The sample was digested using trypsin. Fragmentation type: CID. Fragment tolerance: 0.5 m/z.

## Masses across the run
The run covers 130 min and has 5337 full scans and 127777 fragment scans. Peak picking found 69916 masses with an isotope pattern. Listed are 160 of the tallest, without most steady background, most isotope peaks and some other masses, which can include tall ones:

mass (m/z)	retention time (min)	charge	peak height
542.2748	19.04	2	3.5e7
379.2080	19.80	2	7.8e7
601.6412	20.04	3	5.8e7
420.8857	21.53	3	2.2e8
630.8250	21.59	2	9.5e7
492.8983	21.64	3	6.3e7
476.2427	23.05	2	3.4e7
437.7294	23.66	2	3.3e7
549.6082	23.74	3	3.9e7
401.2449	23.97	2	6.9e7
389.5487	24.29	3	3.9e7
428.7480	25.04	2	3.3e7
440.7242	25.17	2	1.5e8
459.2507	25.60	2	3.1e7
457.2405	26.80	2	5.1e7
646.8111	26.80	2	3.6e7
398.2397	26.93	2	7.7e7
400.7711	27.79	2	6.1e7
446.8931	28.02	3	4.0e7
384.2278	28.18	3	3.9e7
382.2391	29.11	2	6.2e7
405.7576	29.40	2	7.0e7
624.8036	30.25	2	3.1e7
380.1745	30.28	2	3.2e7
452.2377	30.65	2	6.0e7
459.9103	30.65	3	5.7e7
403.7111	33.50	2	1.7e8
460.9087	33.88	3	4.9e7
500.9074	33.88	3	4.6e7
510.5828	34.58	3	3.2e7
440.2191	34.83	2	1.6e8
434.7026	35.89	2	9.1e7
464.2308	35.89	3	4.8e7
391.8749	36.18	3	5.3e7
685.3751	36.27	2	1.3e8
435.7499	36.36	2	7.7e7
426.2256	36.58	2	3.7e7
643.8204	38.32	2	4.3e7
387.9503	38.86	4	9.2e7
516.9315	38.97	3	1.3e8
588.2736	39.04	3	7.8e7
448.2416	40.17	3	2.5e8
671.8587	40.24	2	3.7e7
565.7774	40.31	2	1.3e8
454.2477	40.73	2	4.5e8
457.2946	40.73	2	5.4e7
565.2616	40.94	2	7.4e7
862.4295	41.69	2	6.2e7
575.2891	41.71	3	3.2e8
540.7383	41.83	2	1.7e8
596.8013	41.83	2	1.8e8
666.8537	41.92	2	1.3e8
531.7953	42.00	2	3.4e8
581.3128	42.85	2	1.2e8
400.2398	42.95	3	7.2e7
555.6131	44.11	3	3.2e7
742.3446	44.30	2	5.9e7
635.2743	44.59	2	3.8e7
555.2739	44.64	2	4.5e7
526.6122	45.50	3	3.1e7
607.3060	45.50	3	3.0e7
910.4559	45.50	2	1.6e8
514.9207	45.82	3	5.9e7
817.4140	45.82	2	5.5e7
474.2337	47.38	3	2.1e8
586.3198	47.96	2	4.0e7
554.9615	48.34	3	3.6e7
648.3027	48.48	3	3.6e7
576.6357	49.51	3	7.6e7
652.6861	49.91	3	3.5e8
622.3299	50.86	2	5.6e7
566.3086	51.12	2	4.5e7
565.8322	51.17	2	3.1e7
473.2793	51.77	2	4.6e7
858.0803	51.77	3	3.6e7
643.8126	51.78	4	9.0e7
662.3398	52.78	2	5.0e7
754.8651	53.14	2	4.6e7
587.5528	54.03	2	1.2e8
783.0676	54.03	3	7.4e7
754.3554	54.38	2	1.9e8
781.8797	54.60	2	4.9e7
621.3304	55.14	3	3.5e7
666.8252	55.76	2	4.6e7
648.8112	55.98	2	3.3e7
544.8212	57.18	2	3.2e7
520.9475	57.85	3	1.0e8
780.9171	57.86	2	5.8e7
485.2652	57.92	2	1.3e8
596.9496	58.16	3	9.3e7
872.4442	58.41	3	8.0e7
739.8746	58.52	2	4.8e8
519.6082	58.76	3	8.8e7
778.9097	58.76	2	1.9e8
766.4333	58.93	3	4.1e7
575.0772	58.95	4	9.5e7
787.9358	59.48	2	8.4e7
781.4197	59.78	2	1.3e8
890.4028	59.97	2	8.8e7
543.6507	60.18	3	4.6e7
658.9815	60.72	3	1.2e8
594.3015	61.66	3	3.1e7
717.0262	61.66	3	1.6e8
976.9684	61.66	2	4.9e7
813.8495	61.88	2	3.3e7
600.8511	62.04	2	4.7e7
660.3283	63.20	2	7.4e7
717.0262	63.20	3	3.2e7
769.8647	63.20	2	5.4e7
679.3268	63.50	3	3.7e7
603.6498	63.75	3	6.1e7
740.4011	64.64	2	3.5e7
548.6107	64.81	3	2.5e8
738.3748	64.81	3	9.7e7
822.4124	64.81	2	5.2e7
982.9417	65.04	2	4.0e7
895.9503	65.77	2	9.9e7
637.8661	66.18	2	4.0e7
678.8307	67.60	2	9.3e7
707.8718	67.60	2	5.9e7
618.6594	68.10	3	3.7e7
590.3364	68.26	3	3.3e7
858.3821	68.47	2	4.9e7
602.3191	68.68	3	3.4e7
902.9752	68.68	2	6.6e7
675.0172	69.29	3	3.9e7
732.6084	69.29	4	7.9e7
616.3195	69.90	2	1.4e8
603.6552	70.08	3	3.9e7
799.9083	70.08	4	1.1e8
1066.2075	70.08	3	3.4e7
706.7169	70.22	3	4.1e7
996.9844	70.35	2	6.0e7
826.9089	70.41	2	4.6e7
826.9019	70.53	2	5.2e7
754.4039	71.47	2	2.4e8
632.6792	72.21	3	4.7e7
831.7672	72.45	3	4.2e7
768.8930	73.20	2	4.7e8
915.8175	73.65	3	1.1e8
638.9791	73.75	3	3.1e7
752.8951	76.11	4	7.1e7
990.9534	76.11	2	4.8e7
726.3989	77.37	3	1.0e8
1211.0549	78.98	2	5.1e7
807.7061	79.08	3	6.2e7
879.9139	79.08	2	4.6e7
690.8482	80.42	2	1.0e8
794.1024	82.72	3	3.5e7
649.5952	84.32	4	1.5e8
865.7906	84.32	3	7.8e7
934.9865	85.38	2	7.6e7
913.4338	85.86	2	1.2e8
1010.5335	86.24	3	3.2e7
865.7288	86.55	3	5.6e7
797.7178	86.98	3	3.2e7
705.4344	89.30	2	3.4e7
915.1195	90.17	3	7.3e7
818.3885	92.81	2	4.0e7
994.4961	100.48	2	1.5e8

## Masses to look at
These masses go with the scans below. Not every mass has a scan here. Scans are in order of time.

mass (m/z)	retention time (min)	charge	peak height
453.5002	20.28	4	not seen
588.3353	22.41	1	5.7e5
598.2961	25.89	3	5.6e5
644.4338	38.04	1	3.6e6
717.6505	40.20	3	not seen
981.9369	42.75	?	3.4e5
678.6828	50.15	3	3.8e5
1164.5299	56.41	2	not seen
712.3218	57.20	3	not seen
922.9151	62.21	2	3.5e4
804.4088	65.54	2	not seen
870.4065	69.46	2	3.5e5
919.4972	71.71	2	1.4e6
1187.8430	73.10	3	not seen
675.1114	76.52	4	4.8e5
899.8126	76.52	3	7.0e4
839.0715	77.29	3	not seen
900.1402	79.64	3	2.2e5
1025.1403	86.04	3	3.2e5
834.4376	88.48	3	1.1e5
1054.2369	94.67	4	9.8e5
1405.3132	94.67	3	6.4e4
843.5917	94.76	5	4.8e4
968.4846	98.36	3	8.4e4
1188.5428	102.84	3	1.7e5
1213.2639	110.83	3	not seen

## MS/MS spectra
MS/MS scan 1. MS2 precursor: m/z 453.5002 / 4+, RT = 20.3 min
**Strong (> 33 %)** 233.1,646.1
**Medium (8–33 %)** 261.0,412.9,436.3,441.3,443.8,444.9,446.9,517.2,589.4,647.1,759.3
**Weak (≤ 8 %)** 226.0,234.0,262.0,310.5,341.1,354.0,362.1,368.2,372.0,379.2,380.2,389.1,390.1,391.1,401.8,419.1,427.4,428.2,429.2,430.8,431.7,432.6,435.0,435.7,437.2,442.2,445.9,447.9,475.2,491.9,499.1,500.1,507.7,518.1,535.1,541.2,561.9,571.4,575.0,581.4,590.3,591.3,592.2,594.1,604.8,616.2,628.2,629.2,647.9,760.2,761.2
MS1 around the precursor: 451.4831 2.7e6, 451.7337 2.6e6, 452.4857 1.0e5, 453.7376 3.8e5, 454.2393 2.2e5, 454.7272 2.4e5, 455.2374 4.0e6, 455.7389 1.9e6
Identified fragments: 759.3 b6-H2O | 517.2 b4 or y4 | 760.2 b6-H2O iso1
Rank 1: DC(cam)LKLM(ox)KYLLEQLK
Confidence: fairly high, 95%

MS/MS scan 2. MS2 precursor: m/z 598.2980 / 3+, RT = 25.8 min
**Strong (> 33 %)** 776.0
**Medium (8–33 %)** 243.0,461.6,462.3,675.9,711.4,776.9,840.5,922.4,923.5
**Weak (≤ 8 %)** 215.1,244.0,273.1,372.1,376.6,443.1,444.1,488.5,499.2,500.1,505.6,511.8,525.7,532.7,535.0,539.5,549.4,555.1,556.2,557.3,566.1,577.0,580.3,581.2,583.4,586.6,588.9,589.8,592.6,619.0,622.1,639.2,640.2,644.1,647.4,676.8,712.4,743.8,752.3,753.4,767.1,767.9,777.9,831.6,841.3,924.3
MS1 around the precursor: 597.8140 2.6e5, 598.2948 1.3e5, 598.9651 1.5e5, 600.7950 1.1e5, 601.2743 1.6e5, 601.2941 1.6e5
Identified fragments: 583.4 y10^2 | 675.9 y13^2 +GGA | 711.4 y14^2 +A | 776.0 y15^2 +E | 840.5 y16^2 +E | 243.0 b2 +LE | 443.1 b4 +EA | 215.1 a2 | 444.1 b4 iso1
Rank 1: LEEAGGATSAQIEM(ox)NKK
Confidence: fairly high, 90%

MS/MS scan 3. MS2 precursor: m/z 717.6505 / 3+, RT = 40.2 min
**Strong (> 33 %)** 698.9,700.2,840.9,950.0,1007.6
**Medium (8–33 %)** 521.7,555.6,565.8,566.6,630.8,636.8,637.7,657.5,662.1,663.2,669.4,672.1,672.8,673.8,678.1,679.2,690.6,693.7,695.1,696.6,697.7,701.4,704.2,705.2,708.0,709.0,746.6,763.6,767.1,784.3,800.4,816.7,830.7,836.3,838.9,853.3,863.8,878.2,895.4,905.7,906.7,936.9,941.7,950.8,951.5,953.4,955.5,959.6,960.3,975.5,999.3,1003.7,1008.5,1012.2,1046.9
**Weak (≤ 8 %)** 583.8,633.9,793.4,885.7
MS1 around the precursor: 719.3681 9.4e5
Identified fragments: 784.3 y12^2 | 840.9 y13^2 +L | 950.0 y15^2 +CD | 633.9 y15^3 | 1007.6 y16^2 +D | 853.3 b7 | 959.6 b15^2 | 885.7 b14-H2O^2
Rank 1: HDCDLLREQYEEEQESK
Confidence: high, 99%

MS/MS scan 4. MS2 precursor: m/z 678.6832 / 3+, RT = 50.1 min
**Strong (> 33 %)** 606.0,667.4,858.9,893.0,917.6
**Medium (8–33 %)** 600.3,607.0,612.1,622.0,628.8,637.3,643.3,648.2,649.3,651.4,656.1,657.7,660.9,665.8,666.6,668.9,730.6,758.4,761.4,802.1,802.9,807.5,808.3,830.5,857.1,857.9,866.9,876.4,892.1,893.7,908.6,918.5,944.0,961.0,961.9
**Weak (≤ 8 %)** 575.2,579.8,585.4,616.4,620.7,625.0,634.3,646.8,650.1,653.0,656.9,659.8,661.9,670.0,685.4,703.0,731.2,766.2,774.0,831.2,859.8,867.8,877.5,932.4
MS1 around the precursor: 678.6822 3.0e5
Identified fragments: 761.4 y7 | 876.4 y8 +D | 774.0 y14^2 | 866.9 y16^2 +EG | 917.6 y17^2 +T | 961.0 y18^2 +S | 579.8 b11^2 | 637.3 b12^2 +D | 877.5 y8 iso1
Rank 1: ISTEGDKANNQDLTSLLSK
Confidence: high, 99%

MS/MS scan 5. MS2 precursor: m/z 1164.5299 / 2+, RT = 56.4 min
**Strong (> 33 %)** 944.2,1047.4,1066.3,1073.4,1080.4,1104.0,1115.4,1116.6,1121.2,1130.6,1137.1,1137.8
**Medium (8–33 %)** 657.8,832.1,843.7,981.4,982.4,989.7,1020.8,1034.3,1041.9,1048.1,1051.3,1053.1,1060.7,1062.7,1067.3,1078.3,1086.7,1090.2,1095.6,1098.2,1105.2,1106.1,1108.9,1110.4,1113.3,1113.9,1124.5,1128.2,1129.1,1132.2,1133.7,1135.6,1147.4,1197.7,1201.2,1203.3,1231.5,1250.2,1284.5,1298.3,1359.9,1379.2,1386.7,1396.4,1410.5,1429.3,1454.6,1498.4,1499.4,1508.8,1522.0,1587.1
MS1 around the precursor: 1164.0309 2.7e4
Identified fragments: none
Rank 1: no confident match

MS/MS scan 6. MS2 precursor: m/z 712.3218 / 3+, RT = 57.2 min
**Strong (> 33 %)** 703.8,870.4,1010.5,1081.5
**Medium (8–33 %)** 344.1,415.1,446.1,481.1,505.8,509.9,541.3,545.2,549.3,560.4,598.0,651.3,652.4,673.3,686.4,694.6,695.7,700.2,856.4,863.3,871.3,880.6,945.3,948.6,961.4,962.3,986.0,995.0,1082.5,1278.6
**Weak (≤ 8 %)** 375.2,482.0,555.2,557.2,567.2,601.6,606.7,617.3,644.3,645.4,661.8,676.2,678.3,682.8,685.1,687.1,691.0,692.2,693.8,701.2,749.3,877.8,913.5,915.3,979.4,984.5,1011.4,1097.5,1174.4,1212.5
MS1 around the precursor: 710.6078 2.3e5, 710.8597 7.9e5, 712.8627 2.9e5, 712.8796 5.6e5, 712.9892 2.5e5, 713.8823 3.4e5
Identified fragments: 749.3 y6 | 375.2 y6^2 | 961.4 y8 +PD | 509.9 y9^2 +G | 567.2 y10^2 +D | 557.2 b5 | 686.4 b6 +E | 915.3 b8 +QT | 1174.4 b11 +SDG | 693.8 b13^2 +PD | 945.3 b17^2 | 995.0 b18^2 +V | 984.5 b9-H2O | 986.0 b18-H2O^2
Rank 1: LLMQAEQTSDGPDPC(cam)DMVK
Confidence: fairly high, 90%

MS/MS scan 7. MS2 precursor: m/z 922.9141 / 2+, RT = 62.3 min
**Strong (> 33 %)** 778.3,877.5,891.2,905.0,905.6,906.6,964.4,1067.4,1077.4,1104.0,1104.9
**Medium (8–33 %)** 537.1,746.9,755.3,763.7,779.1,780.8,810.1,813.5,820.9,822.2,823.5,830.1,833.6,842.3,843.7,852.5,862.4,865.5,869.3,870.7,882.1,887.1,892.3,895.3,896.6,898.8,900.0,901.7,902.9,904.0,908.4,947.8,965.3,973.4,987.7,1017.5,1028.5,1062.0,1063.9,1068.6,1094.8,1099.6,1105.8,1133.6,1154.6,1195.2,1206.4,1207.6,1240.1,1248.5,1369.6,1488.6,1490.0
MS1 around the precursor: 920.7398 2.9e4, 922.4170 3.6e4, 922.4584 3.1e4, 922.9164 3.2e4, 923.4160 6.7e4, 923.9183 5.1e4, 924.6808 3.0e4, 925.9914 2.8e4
Identified fragments: 537.1 y4 | 778.3 y6 +QI | 877.5 y7 +V | 964.4 y8 +S | 1077.4 y9 +L | 1206.4 y10 +E | 1369.6 y11 +Y | 1067.4 b10 | 779.1 y6 iso1 | 965.3 y8 iso1
Rank 1: SDSGEYELSVQIENM(ox)K
Confidence: high, 99%

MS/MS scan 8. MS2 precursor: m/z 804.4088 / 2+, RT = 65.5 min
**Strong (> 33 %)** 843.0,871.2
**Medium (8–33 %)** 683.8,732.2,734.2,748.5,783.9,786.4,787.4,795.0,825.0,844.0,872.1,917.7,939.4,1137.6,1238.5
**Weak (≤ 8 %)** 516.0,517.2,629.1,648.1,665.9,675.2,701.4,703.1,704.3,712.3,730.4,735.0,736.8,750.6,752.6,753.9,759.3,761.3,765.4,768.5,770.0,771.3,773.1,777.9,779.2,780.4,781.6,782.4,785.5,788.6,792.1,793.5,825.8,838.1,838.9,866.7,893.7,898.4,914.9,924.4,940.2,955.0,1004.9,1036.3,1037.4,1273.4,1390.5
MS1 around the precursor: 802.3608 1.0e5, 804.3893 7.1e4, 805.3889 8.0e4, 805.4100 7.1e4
Identified fragments: 761.3 y7 | 1036.3 y9 +C(cam)D | 1137.6 y10 +T | 1238.5 y11 +T | 683.8 y12^2 +Q | 732.2 b7 | 1390.5 b13
Rank 1: AAVQTTC(cam)DLMSLVAK
Confidence: fairly high, 90%

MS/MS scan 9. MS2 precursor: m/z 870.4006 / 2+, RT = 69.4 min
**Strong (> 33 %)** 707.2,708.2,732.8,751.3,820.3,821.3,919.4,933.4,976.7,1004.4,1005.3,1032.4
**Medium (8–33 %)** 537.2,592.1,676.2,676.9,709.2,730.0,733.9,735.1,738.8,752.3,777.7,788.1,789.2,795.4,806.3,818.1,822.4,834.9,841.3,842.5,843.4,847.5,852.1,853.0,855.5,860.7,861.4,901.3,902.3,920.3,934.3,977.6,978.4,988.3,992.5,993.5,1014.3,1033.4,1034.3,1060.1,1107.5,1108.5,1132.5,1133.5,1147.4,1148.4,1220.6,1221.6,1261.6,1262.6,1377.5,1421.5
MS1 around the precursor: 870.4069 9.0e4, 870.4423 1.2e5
Identified fragments: 592.1 y5 | 707.2 y6 +D | 820.3 y7 +I | 933.4 y8 +I | 1004.4 y9 +A | 1132.5 y10 +Q | 1261.6 y11 +E | 841.3 y15^2 | 806.3 b8 | 919.4 b9 +I | 1032.4 b10 +I | 1147.4 b11 +D | 788.1 b8-H2O | 901.3 b9-H2O | 860.7 prec-H2O^2 | 708.2 y6 iso1 | 821.3 y7 iso1 | 920.3 b9 iso1 | 934.3 y8 iso1 | 1005.3 y9 iso1 | 1033.4 b10 iso1 | 1133.5 y10 iso1 | 1148.4 b11 iso1 | 1262.6 y11 iso1
Rank 1: GFGTDEQAIIDC(cam)LGSR with an M+1 precursor
Confidence: medium, 65%

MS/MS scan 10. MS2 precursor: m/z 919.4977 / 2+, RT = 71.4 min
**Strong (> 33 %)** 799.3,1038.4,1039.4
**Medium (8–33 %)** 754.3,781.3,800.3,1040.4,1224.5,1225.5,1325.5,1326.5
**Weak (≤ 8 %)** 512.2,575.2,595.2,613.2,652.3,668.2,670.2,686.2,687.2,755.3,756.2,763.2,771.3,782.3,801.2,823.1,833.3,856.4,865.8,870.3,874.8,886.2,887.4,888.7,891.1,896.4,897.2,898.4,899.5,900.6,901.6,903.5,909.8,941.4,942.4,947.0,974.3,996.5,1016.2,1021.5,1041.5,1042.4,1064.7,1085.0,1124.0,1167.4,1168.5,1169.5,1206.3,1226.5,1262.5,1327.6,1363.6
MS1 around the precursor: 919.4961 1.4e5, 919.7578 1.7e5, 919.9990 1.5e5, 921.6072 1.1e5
Identified fragments: 575.2 y4 | 941.4 y8 | 1038.4 y9 +P | 1167.4 y10 +E | 1224.5 y11 +G | 1325.5 y12 +T | 512.2 b5 | 613.2 b6 +T | 670.2 b7 +G | 799.3 b8 +E | 896.4 b9 +P | 1262.5 b13 | 1363.6 b14 +T | 595.2 b6-H2O | 781.3 b8-H2O | 771.3 a8 | 909.8 prec-H2O^2 | 782.3 b8-H2O iso1 | 800.3 b8 iso1 | 942.4 y8 iso1 | 1039.4 y9 iso1 | 1225.5 y11 iso1
Rank 1: LDVAITGEPPPTATWLR with an M+1 precursor
Confidence: fairly high, 90%

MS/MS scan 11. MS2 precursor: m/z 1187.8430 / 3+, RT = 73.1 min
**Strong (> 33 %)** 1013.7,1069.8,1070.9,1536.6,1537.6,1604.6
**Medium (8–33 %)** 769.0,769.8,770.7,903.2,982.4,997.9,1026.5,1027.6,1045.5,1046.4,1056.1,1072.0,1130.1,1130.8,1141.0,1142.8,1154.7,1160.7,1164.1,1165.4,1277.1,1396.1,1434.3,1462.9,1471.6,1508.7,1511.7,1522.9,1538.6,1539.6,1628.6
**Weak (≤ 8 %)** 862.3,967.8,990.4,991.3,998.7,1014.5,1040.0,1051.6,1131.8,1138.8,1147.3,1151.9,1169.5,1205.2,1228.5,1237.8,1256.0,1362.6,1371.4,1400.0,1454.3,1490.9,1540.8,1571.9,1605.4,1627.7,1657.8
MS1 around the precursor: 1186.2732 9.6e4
Identified fragments: 862.3 y8 | 903.2 y17^2 | 967.8 y18^2 +E | 1045.5 y20^2 +GV | 1462.9 y28^2 | 1471.6 b13 | 1627.7 b15 +GV | 1628.6 b31^2 | 1511.7 b14-NH3 | 1277.1 y24^2 or b24-H2O^2
Rank 1: YEGTWSNGLQDGYGVETYGDGGTYQGQWAGGMR with an M+1 precursor
Confidence: low, 45%

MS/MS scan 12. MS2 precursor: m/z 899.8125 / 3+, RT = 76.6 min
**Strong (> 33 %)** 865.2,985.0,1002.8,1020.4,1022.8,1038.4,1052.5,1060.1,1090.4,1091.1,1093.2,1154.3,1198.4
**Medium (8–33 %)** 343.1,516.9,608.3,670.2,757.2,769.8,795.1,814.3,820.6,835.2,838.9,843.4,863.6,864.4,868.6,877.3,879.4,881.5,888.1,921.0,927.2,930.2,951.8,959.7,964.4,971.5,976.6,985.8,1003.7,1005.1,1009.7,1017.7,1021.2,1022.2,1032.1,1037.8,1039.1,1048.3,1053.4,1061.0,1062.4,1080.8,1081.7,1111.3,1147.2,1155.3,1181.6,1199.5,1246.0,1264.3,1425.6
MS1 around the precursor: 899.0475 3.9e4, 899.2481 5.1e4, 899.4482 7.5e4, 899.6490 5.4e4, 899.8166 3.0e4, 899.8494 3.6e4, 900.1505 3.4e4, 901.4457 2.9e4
Identified fragments: 927.2 y16^2 | 1005.1 y18^2 +GV | 1062.4 y19^2 +N | 1147.2 y21^2 +IG | 814.3 y22^3 +F | 1264.3 y23^2 +S | 843.4 y23^3 | 868.6 y15-H2O^2 | 976.6 y8 or y17^2 | 1090.4 y20^2 or b21^2
Rank 1: AVSFIGNGVVIHLPGLFEEAEKNEK
Confidence: fairly high, 90%

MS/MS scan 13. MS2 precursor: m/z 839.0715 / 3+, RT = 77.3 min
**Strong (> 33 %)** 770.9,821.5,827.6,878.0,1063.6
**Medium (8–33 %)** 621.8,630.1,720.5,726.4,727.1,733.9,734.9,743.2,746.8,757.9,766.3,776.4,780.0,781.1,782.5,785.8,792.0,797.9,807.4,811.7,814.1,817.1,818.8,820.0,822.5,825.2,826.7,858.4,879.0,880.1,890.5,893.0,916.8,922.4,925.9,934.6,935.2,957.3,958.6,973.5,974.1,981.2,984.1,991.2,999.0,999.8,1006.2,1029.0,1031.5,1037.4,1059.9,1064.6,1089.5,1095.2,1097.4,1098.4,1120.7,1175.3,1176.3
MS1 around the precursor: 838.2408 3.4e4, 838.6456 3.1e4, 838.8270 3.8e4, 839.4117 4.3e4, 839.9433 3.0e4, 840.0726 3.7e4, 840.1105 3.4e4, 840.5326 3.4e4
Identified fragments: 720.5 y11^2 | 770.9 y12^2 +T | 821.5 y13^2 +T | 878.0 y14^2 +L | 934.6 y15^2 +L | 999.0 y16^2 +E | 1063.6 y17^2 +E
Rank 1: Q(deam)FLEELLTTQC(cam)DRFSQEEIK
Confidence: fairly high, 85%

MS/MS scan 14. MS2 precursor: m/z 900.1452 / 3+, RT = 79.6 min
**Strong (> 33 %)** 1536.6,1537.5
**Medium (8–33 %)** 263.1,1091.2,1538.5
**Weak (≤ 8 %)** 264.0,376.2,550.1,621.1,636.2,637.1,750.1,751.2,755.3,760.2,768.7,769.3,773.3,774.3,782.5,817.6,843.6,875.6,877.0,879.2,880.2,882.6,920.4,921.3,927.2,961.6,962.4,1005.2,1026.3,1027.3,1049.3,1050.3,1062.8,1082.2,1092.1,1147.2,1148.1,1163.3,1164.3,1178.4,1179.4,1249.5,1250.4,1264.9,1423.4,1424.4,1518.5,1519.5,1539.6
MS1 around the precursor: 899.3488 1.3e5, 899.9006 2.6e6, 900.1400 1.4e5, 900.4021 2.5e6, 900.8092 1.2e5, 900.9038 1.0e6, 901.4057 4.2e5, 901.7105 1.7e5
Identified fragments: 1005.2 y18^2 | 1062.8 y19^2 +N(deam) | 1264.9 y23^2 | 843.6 y23^3 | 1091.2 y20^2 or b21^2
Rank 1: AVSFIGN(deam)GVVIHLPGLFEEAEKNEK
Confidence: low, 40%
Other contenders: AVSFIGNGVVIHLPGLFEEAEKNEK with an M+1 precursor - very low, 5%

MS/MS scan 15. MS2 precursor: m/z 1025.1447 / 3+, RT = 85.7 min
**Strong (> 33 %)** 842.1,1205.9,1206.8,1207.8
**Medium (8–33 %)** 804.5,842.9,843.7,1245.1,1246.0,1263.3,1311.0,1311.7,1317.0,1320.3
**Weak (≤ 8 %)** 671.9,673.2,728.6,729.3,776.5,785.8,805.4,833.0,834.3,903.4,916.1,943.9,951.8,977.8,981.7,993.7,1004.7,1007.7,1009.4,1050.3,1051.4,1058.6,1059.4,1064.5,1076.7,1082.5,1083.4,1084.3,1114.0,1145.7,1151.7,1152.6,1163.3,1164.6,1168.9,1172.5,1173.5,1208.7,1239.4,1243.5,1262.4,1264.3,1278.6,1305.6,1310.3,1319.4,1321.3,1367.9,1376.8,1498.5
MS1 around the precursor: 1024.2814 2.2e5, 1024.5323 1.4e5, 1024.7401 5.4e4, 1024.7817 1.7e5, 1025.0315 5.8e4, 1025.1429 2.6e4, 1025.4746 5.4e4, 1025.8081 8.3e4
Identified fragments: none
Rank 1: no reliable match

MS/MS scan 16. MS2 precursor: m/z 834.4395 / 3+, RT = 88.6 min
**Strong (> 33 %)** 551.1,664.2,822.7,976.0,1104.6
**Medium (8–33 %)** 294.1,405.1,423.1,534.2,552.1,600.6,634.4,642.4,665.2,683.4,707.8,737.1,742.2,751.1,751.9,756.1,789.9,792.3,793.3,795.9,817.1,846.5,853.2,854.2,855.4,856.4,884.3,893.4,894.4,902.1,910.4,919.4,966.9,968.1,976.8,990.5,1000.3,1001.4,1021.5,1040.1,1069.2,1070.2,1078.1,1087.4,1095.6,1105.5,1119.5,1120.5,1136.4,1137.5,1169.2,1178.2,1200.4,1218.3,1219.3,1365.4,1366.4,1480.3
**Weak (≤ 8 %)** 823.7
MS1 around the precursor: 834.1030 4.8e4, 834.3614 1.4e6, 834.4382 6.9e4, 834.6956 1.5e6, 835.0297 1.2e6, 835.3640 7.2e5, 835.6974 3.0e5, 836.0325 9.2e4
Identified fragments: 1021.5 y8 | 1136.4 y9 +D | 855.4 y14^2 | 884.3 y15^2 +G | 919.4 y16^2 +A | 1087.4 y19^2 +M(ox)TS | 664.2 b6 | 792.3 b8 +AG | 683.4 b13^2 | 822.7 b15^2 +DY | 1178.2 b21^2 | 846.5 y14-H2O^2 | 1169.2 b21-H2O^2 | 642.4 y10^2 or y5-H2O | 665.2 b6 iso1 | 793.3 b8 iso1 | 1137.5 y9 iso1
Rank 1: VTKM(ox)TSAGEIIAFDYTPLITWK
Confidence: fairly high, 90%

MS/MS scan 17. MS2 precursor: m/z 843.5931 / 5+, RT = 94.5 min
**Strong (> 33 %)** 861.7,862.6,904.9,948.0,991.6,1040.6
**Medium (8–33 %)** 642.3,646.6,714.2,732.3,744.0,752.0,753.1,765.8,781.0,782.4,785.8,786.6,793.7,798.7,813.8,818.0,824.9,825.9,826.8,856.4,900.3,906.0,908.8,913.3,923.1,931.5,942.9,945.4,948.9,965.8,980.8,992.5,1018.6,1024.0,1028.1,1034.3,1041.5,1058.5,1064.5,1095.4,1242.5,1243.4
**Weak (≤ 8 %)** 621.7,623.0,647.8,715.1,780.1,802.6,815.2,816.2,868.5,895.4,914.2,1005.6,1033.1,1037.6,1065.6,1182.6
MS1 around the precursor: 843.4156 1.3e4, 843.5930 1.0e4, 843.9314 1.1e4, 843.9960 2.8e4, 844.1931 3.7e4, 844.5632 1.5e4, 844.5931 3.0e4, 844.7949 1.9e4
Identified fragments: 623.0 y10^2 | 861.7 y22^3 | 904.9 y23^3 +E | 948.0 y24^3 +E | 991.6 y25^3 +M | 1040.6 y26^3 +F | 732.3 b6 | 895.4 b7 +Y | 1095.4 b9 +EA | 1242.5 b10 +F | 1037.6 b17^2 | 714.2 b6-H2O or y18^3
Rank 1: LNEIDFYEAFMEEPMTIPDKPNSEEEIVSFVEEHR
Confidence: fairly high, 90%

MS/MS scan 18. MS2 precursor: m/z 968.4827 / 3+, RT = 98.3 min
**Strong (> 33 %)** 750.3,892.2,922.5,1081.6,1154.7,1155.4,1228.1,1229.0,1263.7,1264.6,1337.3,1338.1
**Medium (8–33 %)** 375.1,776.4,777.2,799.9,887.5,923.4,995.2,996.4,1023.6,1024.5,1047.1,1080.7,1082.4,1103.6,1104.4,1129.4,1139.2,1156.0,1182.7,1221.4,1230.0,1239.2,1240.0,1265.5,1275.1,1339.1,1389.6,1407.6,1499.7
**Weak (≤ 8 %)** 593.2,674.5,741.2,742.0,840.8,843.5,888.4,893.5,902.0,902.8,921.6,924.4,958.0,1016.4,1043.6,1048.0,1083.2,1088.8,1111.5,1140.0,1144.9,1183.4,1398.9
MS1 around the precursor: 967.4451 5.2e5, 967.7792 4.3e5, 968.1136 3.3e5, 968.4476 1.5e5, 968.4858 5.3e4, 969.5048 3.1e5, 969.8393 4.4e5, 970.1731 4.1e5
Identified fragments: 887.5 y14^2 | 996.4 y16^2 +FA | 1047.1 y17^2 +T | 1103.6 y18^2 +L | 1139.2 y19^2 +A | 1182.7 y20^2 +S | 1239.2 y21^2 +L | 1275.1 y22^2 +A | 1228.1 b23^2 | 893.5 b10-H2O | 1111.5 b12-H2O
Rank 1: AGLLALSALTFAGLC(cam)YFNYHDVGIC(cam)R with an M+1 precursor
Confidence: medium, 70%

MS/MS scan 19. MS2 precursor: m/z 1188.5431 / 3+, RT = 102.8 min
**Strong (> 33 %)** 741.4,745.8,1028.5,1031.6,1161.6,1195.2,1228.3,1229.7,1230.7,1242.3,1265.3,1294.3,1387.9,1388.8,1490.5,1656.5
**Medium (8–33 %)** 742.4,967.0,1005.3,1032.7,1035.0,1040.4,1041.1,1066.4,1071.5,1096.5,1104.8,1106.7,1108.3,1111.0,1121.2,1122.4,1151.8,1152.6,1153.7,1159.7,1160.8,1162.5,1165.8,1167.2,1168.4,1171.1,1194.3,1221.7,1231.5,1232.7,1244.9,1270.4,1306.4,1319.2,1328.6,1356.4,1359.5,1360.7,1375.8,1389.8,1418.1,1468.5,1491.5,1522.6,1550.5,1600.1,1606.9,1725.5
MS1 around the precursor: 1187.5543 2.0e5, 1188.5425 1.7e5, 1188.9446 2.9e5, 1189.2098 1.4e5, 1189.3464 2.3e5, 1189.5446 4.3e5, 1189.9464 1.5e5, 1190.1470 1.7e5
Identified fragments: 745.8 y13^2 | 967.0 y17^2 | 1031.6 y18^2 +E | 1096.5 y19^2 +E | 1161.6 y20^2 +M | 1550.5 b26^2 | 1606.9 b27^2 +I | 1656.5 b28^2 +V | 1028.5 b17-H2O^2 | 1490.5 y13 or y25^2
Rank 1: LNEIDFYEAFMEEPMTIPDKPNSEEEIVSF
Confidence: fairly high, 90%

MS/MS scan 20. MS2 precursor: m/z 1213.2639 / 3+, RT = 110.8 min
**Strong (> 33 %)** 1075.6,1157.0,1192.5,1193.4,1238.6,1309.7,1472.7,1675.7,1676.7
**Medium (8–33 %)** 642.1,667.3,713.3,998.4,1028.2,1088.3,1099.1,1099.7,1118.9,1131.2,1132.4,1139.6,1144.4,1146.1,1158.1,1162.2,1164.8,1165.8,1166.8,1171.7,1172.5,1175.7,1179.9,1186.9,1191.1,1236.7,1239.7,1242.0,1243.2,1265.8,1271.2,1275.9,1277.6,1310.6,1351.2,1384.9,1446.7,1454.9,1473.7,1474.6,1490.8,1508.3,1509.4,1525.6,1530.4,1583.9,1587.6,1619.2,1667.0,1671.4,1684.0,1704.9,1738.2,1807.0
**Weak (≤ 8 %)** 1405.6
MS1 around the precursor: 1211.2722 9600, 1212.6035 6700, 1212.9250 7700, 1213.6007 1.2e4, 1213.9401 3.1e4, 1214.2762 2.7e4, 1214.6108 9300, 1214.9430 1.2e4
Identified fragments: 642.1 y5 | 713.3 y6 +A | 998.4 y9 +TAL | 667.3 b6 | 1139.6 b11 | 1238.6 b12 +V | 1309.7 b13 +A | 1472.7 b14 +Y | 1684.0 b30^2 | 1239.7 b12 iso1 | 1310.6 b13 iso1 | 1473.7 b14 iso1
Rank 1: DLILLVNDTAAVAYDPM(ox)ENEC(cam)YLTALAEQIPR
Confidence: fairly high, 90%

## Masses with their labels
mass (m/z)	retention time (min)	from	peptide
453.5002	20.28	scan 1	DC(cam)LKLM(ox)KYLLEQLK
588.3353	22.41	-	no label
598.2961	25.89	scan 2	LEEAGGATSAQIEM(ox)NKK
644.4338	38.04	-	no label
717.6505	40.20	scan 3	HDCDLLREQYEEEQESK
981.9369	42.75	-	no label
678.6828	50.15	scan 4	ISTEGDKANNQDLTSLLSK
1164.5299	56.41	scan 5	no label
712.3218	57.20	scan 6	LLMQAEQTSDGPDPC(cam)DMVK
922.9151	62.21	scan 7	SDSGEYELSVQIENM(ox)K
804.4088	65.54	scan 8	AAVQTTC(cam)DLMSLVAK
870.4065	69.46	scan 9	GFGTDEQAIIDC(cam)LGSR with an M+1 precursor (uncertain)
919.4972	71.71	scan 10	LDVAITGEPPPTATWLR with an M+1 precursor
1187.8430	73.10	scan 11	YEGTWSNGLQDGYGVETYGDGGTYQGQWAGGMR with an M+1 precursor (only a guess)
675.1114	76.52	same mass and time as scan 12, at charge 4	AVSFIGNGVVIHLPGLFEEAEKNEK
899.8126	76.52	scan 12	AVSFIGNGVVIHLPGLFEEAEKNEK
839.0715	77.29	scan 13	Q(deam)FLEELLTTQC(cam)DRFSQEEIK
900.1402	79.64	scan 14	AVSFIGN(deam)GVVIHLPGLFEEAEKNEK (only a guess)
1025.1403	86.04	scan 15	no label
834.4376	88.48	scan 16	VTKM(ox)TSAGEIIAFDYTPLITWK
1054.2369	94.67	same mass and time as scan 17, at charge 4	LNEIDFYEAFMEEPMTIPDKPNSEEEIVSFVEEHR
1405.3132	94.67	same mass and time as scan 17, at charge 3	LNEIDFYEAFMEEPMTIPDKPNSEEEIVSFVEEHR
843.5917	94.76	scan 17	LNEIDFYEAFMEEPMTIPDKPNSEEEIVSFVEEHR
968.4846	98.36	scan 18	AGLLALSALTFAGLC(cam)YFNYHDVGIC(cam)R with an M+1 precursor (uncertain)
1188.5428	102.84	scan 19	LNEIDFYEAFMEEPMTIPDKPNSEEEIVSF
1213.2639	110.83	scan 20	DLILLVNDTAAVAYDPM(ox)ENEC(cam)YLTALAEQIPR